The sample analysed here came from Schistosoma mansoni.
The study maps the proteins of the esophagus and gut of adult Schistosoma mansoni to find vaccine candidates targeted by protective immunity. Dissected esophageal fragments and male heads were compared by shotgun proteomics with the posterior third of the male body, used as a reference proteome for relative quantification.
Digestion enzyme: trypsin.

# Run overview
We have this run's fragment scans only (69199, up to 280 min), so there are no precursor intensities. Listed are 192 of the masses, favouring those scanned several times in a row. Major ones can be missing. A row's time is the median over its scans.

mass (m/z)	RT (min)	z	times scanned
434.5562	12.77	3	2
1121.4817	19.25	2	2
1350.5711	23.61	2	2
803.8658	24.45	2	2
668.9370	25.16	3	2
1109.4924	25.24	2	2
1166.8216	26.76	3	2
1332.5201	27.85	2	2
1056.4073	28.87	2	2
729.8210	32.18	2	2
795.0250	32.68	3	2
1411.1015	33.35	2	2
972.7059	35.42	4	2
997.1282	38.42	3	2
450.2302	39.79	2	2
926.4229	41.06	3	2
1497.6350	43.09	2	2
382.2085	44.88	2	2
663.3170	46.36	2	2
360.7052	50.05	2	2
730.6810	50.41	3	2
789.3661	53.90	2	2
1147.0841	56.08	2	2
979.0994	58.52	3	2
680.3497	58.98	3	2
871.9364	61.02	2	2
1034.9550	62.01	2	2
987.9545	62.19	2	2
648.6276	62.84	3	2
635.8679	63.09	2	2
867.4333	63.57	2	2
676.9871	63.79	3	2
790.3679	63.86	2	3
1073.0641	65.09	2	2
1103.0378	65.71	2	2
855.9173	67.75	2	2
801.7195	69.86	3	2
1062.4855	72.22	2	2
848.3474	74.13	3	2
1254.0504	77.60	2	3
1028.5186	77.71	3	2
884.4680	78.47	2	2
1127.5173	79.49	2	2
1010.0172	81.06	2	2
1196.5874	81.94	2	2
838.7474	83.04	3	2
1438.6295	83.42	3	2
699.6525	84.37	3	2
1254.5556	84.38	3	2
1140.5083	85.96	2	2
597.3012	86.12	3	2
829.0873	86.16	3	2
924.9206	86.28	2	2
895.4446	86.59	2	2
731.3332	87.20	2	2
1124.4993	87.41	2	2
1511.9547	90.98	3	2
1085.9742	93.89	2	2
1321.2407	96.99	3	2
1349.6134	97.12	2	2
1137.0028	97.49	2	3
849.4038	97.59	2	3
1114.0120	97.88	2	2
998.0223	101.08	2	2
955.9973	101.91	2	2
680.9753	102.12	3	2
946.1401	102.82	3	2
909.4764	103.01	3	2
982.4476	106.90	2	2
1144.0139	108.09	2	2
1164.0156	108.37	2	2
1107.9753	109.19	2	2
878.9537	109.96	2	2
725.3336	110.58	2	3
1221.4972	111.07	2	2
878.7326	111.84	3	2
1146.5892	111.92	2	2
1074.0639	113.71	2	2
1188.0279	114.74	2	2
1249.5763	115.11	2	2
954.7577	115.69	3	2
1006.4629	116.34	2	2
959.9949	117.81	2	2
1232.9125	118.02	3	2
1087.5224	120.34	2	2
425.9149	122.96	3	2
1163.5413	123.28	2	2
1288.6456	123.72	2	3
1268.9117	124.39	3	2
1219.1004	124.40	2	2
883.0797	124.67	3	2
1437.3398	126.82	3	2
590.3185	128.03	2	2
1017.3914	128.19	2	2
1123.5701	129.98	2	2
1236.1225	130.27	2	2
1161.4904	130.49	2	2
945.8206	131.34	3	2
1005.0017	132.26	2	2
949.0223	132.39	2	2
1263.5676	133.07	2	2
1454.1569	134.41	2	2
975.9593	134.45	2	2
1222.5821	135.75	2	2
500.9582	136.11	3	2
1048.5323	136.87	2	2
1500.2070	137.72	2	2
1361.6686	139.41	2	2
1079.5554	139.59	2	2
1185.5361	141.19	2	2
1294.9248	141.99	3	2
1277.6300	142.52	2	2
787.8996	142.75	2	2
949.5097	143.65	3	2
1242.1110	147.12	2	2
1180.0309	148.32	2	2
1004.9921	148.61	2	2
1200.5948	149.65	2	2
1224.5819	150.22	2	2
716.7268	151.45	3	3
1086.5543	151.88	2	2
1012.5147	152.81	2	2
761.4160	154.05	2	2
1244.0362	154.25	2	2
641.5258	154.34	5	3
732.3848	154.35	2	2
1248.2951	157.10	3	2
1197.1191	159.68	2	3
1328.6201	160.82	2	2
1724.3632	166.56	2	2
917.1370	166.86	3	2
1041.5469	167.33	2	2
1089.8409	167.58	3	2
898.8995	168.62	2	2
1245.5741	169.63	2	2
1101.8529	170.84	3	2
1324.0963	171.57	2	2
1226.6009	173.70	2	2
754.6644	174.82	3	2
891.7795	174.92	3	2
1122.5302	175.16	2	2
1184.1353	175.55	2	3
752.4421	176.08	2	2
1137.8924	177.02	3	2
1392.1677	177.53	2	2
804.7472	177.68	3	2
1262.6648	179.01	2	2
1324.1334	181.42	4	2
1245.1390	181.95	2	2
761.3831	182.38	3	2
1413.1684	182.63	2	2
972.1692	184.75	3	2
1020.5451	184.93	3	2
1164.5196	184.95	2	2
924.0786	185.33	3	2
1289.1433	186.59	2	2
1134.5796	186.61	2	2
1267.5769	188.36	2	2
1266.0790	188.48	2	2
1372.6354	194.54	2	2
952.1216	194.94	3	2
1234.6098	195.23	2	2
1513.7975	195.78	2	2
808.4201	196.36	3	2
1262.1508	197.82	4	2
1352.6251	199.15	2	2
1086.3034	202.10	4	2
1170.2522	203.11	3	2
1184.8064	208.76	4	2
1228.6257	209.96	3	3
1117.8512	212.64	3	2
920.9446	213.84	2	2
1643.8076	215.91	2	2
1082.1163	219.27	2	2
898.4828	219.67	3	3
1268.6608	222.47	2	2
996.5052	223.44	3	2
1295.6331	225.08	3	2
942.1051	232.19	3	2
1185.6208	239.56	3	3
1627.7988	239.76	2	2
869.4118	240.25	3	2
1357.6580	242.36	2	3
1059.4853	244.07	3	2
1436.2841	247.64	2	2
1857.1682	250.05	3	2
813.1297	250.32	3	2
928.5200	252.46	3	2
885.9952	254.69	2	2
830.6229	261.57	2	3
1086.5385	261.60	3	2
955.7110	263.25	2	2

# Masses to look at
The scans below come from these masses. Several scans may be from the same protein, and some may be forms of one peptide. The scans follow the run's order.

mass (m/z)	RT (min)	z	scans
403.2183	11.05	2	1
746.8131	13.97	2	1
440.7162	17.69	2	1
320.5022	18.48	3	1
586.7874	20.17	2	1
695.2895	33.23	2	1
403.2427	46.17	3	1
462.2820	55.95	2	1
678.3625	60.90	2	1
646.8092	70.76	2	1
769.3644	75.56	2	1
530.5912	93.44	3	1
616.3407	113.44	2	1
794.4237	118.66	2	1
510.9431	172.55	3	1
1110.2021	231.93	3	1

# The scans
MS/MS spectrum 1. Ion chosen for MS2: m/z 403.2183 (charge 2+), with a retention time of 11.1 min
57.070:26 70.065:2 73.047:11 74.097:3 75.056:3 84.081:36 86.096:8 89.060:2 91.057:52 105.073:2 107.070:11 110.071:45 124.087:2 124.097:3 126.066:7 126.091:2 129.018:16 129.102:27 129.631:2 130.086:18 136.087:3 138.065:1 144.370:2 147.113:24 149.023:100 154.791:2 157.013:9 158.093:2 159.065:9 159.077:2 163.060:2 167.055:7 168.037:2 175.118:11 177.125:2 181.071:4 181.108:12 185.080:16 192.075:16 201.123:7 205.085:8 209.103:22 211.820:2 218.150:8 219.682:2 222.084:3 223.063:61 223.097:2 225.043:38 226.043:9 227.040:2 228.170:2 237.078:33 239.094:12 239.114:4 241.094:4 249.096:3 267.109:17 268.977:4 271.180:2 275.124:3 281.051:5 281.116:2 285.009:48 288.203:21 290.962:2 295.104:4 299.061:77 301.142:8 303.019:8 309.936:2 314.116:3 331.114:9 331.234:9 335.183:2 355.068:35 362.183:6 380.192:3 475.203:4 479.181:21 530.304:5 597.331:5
Ions assigned: 147.113: y1; 218.150: y2; 331.234: y3; 597.331: y5; 209.103: b2; 475.203: b4; 129.102: y1-H2O; 130.086: y1-NH3; 201.123: y2-NH3; 181.108: a2; 84.081: immonium K-NH3; 86.096: immonium L/I; 110.071: immonium H
Possible identities:
1. AHHELAK | 90%

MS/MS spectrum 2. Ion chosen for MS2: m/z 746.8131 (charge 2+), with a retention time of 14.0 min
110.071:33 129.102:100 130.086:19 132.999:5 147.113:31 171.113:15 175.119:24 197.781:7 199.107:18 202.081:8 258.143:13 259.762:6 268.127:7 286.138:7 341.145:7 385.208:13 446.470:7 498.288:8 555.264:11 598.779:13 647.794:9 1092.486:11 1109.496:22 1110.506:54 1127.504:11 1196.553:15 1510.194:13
Ions assigned: -
Possible identities: no confident match

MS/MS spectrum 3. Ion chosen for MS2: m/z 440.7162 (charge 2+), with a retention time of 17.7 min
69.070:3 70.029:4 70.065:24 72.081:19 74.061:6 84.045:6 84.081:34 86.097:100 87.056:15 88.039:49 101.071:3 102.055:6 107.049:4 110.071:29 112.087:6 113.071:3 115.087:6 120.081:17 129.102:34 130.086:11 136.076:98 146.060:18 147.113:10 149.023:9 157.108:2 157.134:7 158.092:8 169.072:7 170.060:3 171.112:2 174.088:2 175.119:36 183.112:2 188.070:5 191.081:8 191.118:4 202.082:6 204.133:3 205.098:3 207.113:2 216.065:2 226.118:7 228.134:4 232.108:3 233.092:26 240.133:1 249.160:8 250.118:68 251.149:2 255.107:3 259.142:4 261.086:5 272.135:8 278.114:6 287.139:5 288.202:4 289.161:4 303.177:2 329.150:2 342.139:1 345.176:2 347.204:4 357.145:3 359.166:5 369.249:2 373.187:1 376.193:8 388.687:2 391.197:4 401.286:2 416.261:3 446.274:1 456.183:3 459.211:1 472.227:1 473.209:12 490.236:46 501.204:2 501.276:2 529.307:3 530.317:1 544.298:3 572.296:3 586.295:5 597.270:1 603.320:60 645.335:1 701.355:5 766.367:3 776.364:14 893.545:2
Ions assigned: 175.119: y1; 289.161: y2; 376.193: y3; 490.236: y4; 603.320: y5; 278.114: b2; 391.197: b3; 157.108: y1-H2O; 158.092: y1-NH3; 272.135: y2-NH3; 359.166: y3-NH3; 472.227: y4-H2O; 473.209: y4-NH3; 586.295: y5-NH3; 261.086: b2-NH3; 373.187: b3-H2O; 87.056: a1; 250.118: a2; 174.088: internal-NS-CO; 202.082: internal-NS; 228.134: internal-LN; 86.097: immonium L/I; 112.087: immonium R-NH3; 136.076: immonium Y
Possible identities:
1. NYLNSNR | 99%

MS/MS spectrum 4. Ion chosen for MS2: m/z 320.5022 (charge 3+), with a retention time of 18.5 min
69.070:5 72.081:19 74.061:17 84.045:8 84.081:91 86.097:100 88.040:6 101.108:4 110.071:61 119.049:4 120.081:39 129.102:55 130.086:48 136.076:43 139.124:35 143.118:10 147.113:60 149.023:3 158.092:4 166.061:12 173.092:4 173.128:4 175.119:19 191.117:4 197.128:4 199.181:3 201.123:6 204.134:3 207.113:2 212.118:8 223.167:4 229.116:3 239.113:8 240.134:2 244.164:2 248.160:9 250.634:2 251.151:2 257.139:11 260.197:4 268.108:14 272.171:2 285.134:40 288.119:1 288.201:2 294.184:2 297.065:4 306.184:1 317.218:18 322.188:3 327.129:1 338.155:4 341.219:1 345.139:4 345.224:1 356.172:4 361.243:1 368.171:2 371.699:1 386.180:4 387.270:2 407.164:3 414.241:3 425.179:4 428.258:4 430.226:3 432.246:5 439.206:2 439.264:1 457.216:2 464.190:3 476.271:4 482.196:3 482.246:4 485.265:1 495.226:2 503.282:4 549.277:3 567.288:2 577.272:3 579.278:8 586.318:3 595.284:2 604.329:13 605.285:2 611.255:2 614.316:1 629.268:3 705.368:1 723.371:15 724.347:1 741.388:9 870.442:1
Ions assigned: 147.113: y1; 74.061: y1++; 260.197: y2; 317.218: y3; 432.246: y4; 503.282: y5; 604.329: y6; 741.388: y7; 356.172: b3; 457.216: b4; 229.116: b4++; 129.102: y1-H2O; 130.086: y1-NH3; 586.318: y6-H2O; 723.371: y7-H2O; 870.442: y8-H2O; 439.206: b4-H2O; 191.117: a2; 173.092: internal-TA; 239.113: internal-HT; 257.139: internal-FH-CO; 285.134: internal-FH; 288.119: internal-TAD; 345.139: internal-TADG; 368.171: internal-FHT-H2O; 386.180: internal-FHT; 425.179: internal-HTAD; 84.081: immonium K-NH3; 86.097: immonium L/I; 88.040: immonium D; 101.108: immonium K; 110.071: immonium H; 120.081: immonium F
Possible identities:
1. AFHTADGIK | 99%

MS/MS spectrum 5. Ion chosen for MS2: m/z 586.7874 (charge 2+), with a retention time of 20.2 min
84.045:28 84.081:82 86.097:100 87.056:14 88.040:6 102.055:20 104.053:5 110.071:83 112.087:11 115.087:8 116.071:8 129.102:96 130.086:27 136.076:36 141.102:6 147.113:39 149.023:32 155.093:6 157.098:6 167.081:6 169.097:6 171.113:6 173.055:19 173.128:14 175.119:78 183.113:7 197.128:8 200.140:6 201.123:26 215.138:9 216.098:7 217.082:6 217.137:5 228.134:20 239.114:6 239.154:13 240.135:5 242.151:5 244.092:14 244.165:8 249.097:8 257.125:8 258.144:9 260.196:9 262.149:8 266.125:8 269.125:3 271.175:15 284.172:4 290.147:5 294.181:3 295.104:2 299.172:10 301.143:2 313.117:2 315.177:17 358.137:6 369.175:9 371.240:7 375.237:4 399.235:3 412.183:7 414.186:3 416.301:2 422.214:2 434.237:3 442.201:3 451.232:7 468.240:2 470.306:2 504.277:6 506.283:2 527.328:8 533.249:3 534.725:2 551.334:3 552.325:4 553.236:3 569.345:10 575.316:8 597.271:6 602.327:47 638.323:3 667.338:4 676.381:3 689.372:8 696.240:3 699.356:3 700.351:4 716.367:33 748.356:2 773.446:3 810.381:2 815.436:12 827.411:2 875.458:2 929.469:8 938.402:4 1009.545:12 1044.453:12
Ions assigned: 175.119: y1; 434.237: y4; 602.327: y6; 716.367: y7; 815.436: y8; 173.055: b2; 244.092: b3; 358.137: b4; 553.236: b6-H2O; 88.040: a1; 216.098: a3; 87.056: immonium N; 112.087: immonium R-NH3
Possible identities:
1. N(deam)GANVNPAGTTR | 99%

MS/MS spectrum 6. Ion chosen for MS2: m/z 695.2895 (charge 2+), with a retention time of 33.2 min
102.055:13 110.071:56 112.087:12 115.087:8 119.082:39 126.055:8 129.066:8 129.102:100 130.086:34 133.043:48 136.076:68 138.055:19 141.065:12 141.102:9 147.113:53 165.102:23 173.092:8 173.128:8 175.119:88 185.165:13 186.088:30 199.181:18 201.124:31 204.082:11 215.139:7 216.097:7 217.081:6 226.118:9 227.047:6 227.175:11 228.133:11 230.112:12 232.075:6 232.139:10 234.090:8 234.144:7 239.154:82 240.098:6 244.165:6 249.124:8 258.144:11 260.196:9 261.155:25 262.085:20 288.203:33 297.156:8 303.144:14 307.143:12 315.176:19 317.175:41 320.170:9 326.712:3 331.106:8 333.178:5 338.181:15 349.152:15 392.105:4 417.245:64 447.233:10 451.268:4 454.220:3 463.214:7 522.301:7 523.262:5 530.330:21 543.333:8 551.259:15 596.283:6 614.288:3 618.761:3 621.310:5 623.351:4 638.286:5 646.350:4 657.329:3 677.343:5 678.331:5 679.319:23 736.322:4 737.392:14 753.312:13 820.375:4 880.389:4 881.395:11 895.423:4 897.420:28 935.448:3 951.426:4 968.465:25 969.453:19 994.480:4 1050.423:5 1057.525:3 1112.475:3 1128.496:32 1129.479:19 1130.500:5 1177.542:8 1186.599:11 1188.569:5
Ions assigned: 175.119: y1; 338.181: y2; 451.268: y3; 522.301: y4; 623.351: y5; 737.392: y6; 897.420: y7; 968.465: y8; 1128.496: y9; 262.085: b2; 320.170: y2-H2O; 880.389: y7-NH3; 951.426: y8-NH3; 234.090: a2; 392.105: internal-C(cam)C(cam)A; 112.087: immonium R-NH3; 133.043: immonium C(cam); 136.076: immonium Y
Possible identities:
1. TC(cam)C(cam)AC(cam)NTAIYR | 99%

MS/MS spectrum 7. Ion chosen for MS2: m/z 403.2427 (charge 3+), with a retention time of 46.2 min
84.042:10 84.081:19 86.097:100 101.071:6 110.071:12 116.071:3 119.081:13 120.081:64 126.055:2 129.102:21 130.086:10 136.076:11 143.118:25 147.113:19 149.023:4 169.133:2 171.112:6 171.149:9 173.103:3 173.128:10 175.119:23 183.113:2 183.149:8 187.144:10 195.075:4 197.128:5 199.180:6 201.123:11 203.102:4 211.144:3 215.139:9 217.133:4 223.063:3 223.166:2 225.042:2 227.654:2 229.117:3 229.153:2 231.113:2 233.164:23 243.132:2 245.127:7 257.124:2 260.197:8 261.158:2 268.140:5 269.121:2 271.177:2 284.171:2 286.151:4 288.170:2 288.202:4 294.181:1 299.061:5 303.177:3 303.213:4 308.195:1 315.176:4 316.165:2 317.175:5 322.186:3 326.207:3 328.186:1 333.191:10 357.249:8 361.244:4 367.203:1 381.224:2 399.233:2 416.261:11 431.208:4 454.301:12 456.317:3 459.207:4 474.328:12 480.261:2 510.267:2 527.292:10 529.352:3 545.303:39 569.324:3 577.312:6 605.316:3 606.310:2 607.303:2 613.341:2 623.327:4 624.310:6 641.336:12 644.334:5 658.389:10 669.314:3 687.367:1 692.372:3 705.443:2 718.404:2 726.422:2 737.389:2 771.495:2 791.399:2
Ions assigned: 147.113: y1; 260.197: y2; 357.249: y3; 454.301: y4; 227.654: y4++; 527.292: b4; 641.336: b5; 129.102: y1-H2O; 130.086: y1-NH3; 268.140: b2-NH3; 381.224: b3-NH3; 510.267: b4-NH3; 623.327: b5-H2O; 624.310: b5-NH3; 737.389: b6-NH3; 101.071: a1; 613.341: a5; 308.195: internal-LPP; 399.233: internal-RIE; 84.081: immonium K-NH3; 86.097: immonium L/I
Possible identities:
1. QRIENLPPIK | 99%

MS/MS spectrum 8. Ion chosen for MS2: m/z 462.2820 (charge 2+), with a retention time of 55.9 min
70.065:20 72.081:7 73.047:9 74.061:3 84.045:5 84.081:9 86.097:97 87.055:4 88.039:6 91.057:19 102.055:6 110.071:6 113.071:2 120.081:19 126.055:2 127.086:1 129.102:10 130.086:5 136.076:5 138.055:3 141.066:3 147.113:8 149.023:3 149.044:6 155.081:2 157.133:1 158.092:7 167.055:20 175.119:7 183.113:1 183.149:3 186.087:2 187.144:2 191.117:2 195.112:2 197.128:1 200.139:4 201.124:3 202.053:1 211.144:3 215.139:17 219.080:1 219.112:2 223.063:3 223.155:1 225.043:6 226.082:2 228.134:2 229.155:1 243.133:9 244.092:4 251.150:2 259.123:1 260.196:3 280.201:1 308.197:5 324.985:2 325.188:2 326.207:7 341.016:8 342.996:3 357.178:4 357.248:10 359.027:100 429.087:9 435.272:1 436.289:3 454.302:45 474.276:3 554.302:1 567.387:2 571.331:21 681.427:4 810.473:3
Against scan 7, this peptide measures about 284.16 Da lighter. Recurring here: scan 7's y1, y2, y3 and y4. Shifted by that mass: that scan's b4 to 243.133 (b2 here), b5 to 357.178 (b3 here).
Ions assigned: 147.113: y1; 260.196: y2; 357.248: y3; 454.302: y4; 567.387: y5; 681.427: y6; 810.473: y7; 243.133: b2; 357.178: b3; 129.102: y1-H2O; 130.086: y1-NH3; 436.289: y4-H2O; 215.139: a2; 308.197: internal-LPP; 325.188: internal-NLP; 70.065: immonium P; 84.045: immonium E-H2O; 84.081: immonium K-NH3; 86.097: immonium L/I; 87.055: immonium N; 102.055: immonium E
Possible identities:
1. IENLPPIK | 99%

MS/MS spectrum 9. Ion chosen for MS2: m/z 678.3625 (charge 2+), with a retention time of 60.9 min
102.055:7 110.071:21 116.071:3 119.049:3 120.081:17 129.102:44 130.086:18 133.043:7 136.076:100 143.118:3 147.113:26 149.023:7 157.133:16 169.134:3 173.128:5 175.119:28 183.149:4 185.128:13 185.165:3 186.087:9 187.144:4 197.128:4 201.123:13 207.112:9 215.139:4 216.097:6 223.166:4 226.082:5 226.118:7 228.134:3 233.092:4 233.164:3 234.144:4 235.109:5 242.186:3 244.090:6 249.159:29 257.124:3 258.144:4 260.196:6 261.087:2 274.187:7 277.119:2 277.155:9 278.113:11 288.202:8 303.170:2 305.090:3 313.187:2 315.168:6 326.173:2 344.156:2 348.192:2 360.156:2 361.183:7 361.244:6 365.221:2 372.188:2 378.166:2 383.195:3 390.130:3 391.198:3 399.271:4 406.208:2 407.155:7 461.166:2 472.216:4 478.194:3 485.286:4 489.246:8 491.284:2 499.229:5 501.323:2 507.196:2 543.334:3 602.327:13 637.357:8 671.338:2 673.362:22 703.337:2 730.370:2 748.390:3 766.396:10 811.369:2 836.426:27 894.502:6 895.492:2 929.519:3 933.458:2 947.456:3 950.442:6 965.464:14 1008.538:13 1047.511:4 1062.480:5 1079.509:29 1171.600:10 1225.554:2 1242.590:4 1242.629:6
Ions assigned: 147.113: y1; 260.196: y2; 361.244: y3; 637.357: y5; 766.396: y6; 894.502: y7; 1008.538: y8; 1171.600: y9; 1242.629: y10; 185.128: b2; 348.192: b3; 129.102: y1-H2O; 130.086: y1-NH3; 242.186: y2-H2O; 748.390: y6-H2O; 489.246: b8-H2O++; 1079.509: b9-NH3; 157.133: a2; 360.156: internal-FET-H2O; 372.188: internal-NKE; 378.166: internal-FET; 406.208: internal-YNK; 102.055: immonium E; 120.081: immonium F; 136.076: immonium Y
Possible identities:
1. IAYNKEFETLK | 99%
Looks chimeric with: LYNEYAIQGER [z=2] - 175.119: y1; 277.155: b2; 361.183: y3; 391.198: b3; 602.327: y5; 673.362: y6; 836.426: y7; 965.464: y8

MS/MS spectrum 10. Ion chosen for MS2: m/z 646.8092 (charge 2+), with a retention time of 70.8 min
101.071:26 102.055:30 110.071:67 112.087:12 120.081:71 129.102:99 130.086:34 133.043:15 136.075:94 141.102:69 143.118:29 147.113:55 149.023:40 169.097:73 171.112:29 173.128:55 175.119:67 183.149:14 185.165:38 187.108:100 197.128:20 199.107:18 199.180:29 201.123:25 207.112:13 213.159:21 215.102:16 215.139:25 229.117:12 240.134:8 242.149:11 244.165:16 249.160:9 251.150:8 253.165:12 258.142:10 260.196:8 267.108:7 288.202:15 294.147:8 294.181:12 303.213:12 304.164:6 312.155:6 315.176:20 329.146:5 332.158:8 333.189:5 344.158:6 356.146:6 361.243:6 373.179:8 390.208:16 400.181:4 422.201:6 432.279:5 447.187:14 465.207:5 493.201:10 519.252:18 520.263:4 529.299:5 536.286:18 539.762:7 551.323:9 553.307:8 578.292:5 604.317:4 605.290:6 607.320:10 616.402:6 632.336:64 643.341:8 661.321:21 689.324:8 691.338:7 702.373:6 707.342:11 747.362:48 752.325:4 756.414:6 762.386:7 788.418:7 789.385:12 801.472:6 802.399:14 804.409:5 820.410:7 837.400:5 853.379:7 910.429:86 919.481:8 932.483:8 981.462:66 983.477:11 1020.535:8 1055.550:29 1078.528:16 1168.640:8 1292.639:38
Ions assigned: 175.119: y1; 390.208: y3; 519.252: y4; 632.336: y5; 747.362: y6; 910.429: y7; 981.462: y8; 539.762: y9++; 215.102: b2; 312.155: b3; 373.179: y3-NH3; 294.147: b3-H2O; 187.108: a2; 332.158: internal-PAY; 447.187: internal-PAYD; 102.055: immonium E; 112.087: immonium R-NH3; 136.075: immonium Y
Possible identities:
1. DVPAYDLENTR | 99%

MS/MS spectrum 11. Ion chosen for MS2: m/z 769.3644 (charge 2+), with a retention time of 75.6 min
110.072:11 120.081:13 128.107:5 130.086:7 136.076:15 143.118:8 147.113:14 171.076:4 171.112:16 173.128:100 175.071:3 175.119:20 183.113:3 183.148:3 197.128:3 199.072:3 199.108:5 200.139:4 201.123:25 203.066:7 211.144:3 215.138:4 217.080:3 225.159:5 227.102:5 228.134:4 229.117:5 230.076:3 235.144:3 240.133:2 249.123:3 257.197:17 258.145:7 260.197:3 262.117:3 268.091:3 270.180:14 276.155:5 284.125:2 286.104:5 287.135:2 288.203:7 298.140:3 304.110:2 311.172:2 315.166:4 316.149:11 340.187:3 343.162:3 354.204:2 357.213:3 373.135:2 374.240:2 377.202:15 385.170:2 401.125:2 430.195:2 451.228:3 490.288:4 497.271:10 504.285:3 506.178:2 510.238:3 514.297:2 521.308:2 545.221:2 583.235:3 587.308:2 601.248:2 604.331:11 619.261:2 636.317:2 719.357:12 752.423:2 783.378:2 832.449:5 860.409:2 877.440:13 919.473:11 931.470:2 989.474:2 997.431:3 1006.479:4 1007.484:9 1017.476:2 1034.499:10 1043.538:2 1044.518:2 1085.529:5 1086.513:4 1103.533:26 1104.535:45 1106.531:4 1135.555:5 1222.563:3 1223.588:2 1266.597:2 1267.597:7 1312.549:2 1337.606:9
Ions assigned: 147.113: y1; 276.155: y2; 377.202: y3; 490.288: y4; 604.331: y5; 719.357: y6; 832.449: y7; 919.473: y8; 1034.499: y9; 1135.555: y10; 1337.606: y12; 201.123: b2; 316.149: b3; 619.261: b6; 130.086: y1-NH3; 258.145: y2-H2O; 587.308: y5-NH3; 1017.476: y9-NH3; 183.113: b2-H2O; 298.140: b3-H2O; 385.170: b4-H2O; 601.248: b6-H2O; 173.128: a2; 175.071: internal-DS-CO; 197.128: internal-IT-H2O; 199.072: internal-TD-H2O; 200.139: internal-NI-CO; 203.066: internal-DS; 215.138: internal-IT; 217.080: internal-TD; 228.134: internal-NI; 229.117: internal-ID; 230.076: internal-DN; 343.162: internal-LDN; 430.195: internal-SLDN
Possible identities:
1. SIDSTDSLDNITEK | 99%

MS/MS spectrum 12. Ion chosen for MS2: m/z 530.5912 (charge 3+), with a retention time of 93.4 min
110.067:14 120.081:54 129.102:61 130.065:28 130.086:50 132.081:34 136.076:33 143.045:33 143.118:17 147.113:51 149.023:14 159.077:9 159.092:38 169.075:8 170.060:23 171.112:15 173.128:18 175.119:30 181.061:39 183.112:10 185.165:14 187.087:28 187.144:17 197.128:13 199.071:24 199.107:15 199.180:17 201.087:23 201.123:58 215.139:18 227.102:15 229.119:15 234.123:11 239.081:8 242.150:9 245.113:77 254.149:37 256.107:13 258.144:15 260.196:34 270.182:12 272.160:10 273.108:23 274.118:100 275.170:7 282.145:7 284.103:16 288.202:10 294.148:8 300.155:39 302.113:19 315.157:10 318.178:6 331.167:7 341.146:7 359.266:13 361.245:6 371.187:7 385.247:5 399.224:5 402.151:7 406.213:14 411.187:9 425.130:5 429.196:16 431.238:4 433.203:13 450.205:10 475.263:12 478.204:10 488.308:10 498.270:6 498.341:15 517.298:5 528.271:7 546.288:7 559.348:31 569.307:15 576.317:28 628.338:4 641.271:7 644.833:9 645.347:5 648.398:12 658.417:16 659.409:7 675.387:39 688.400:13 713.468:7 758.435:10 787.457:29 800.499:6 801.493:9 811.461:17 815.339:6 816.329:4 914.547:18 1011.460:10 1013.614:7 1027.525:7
Ions assigned: 147.113: y1; 260.196: y2; 361.245: y3; 648.398: y6; 811.461: y7; 644.833: y11++; 302.113: b2; 129.102: y1-H2O; 130.086: y1-NH3; 284.103: b2-H2O; 274.118: a2; 341.146: internal-PEN; 478.204: internal-PENH; 641.271: internal-PENHY; 136.076: immonium Y; 159.092: immonium W
Possible identities:
1. DWPENHYSSLTLK | 99%

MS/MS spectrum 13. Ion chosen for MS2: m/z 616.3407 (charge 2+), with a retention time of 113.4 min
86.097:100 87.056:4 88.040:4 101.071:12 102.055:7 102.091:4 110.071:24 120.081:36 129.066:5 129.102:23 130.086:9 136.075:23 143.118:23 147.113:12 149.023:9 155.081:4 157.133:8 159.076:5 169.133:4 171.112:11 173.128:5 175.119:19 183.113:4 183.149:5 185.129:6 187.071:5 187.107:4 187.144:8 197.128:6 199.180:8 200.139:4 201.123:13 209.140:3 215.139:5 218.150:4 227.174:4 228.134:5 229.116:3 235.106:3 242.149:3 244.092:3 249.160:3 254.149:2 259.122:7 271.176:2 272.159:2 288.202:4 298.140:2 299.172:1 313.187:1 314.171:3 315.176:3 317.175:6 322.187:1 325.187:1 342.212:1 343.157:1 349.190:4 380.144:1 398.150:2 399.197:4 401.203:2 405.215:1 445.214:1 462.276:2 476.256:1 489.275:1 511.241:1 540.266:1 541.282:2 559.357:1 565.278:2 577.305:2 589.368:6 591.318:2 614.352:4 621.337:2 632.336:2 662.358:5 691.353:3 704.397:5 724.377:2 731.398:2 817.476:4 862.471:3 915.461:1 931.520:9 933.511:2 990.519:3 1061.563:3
Ions assigned: 147.113: y1; 218.150: y2; 349.190: y3; 462.276: y4; 591.318: y5; 662.358: y6; 862.471: y8; 933.511: y9; 990.519: y10; 1061.563: y11; 171.112: b2; 242.149: b3; 299.172: b4; 129.102: y1-H2O; 130.086: y1-NH3; 200.139: y2-H2O; 201.123: y2-NH3; 143.118: a2; 271.176: a4; 254.149: internal-ASL-H2O; 272.159: internal-ASL; 313.187: internal-IAGA; 314.171: internal-LAE; 401.203: internal-SLAE; 445.214: internal-AEIM; 86.097: immonium L/I; 102.055: immonium E
Possible identities:
1. GIAGASLAEIMAK | 99%

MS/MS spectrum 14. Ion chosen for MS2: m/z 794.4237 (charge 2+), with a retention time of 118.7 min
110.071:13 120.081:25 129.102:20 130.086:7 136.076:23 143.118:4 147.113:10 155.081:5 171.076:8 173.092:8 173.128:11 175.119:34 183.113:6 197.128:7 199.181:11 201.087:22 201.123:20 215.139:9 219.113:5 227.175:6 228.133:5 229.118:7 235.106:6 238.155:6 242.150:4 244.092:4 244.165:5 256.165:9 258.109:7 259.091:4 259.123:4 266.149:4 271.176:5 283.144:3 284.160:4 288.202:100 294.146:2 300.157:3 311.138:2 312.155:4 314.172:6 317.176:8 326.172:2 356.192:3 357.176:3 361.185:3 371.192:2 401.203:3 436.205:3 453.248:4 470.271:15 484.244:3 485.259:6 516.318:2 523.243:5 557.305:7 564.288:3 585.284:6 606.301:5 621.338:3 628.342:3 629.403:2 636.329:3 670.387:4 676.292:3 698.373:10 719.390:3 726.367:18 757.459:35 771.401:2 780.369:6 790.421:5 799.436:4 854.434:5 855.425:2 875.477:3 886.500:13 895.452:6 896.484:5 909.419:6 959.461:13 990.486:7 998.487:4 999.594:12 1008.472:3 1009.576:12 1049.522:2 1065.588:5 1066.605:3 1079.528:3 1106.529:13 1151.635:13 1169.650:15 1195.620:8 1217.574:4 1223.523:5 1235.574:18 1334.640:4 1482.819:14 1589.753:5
Ions assigned: 175.119: y1; 288.202: y2; 516.318: y4; 629.403: y5; 757.459: y7; 886.500: y8; 999.594: y9; 201.087: b2; 314.172: b3; 401.203: b4; 959.461: b9; 271.176: y2-NH3; 1169.650: y10-H2O; 173.092: a2; 242.150: internal-GAI; 258.109: internal-EGA; 300.157: internal-LEG; 371.192: internal-LEGA
Possible identities:
1. AEISM(cam)LEGAILDIR | 60%
2. (cam)-AEISMLEGAILDIR | 10%
3. another sequence or form | 30%
The fragments leave the site open.

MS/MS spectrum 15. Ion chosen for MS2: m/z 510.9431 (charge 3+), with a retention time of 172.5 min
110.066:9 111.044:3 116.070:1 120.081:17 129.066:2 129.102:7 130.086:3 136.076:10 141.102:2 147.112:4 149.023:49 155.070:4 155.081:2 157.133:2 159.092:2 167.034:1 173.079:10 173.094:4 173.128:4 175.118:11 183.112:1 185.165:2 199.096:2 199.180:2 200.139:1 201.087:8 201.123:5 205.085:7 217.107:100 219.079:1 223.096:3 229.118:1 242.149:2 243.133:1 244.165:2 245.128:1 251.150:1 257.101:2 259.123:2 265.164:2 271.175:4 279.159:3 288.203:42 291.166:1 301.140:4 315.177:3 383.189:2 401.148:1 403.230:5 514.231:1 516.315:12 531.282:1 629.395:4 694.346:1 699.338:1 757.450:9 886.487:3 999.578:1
Ions assigned: 175.118: y1; 288.203: y2; 403.230: y3; 516.315: y4; 629.395: y5; 757.450: y7; 886.487: y8; 999.578: y9; 201.087: b2; 271.175: y2-NH3; 383.189: b4-H2O; 514.231: b5-H2O; 173.094: a2; 242.149: internal-GAI
Possible identities:
1. AEISMLEGAILDIR | 99%

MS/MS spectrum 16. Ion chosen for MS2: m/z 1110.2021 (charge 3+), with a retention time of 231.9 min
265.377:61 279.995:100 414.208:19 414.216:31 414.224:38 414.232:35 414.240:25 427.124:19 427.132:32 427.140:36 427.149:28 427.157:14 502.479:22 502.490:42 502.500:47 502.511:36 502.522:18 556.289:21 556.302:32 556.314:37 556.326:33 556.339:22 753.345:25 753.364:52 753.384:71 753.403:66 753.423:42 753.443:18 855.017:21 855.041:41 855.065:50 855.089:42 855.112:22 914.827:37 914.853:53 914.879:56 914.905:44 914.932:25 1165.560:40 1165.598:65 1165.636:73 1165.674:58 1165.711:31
Ions assigned: -
Possible identities: no confident match

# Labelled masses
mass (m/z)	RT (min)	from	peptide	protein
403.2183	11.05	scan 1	AHHELAK	Rho2
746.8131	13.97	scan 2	unknown	-
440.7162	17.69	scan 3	NYLNSNR	Smp_102070
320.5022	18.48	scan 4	AFHTADGIK	Aha1_N domain-containing protein (G4V7D8)
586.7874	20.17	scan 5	N(deam)GANVNPAGTTR	Aha1_N domain-containing protein (G4V7D8)
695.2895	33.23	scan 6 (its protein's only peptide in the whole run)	TC(cam)C(cam)AC(cam)NTAIYR	F-spondin, putative (A0A3Q0KUB1) (rests on one peptide)
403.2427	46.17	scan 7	QRIENLPPIK	a variant or close relative of Smp_102070
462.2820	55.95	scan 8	IENLPPIK	a variant or close relative of Smp_102070
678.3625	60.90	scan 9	IAYNKEFETLK	Smp_102070
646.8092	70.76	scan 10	DVPAYDLENTR	Aha1_N domain-containing protein (G4V7D8)
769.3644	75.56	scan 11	SIDSTDSLDNITEK	Rho2
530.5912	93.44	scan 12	DWPENHYSSLTLK	Aha1_N domain-containing protein (G4V7D8)
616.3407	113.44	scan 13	GIAGASLAEIMAK	Large ribosomal subunit protein eL24 (G4VLF7)
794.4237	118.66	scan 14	AEISM(cam)LEGAILDIR (uncertain)	Smp_102070, if the peptide is right
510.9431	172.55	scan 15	AEISMLEGAILDIR	Smp_102070
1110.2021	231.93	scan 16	unknown	-

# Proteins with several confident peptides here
- Scans 1 and 11: 2 peptides of Rho2 GTPase (Rho2, Q8I8A1). These scans cover residues 85-98 and 127-133 of its 192 residues.
- Scans 3, 7, 8, 9 and 15: 5 peptides of Glutathione S-transferase class-mu 26 kDa isozyme (Smp_102070, P35661) or of its close relatives. Scan 14 may belong here too.
- Scans 4, 5, 10 and 12: 4 peptides of Aha1_N domain-containing protein (G4V7D8). These scans cover residues 173-184, 196-204, 283-295 and 311-321 of its 343 residues.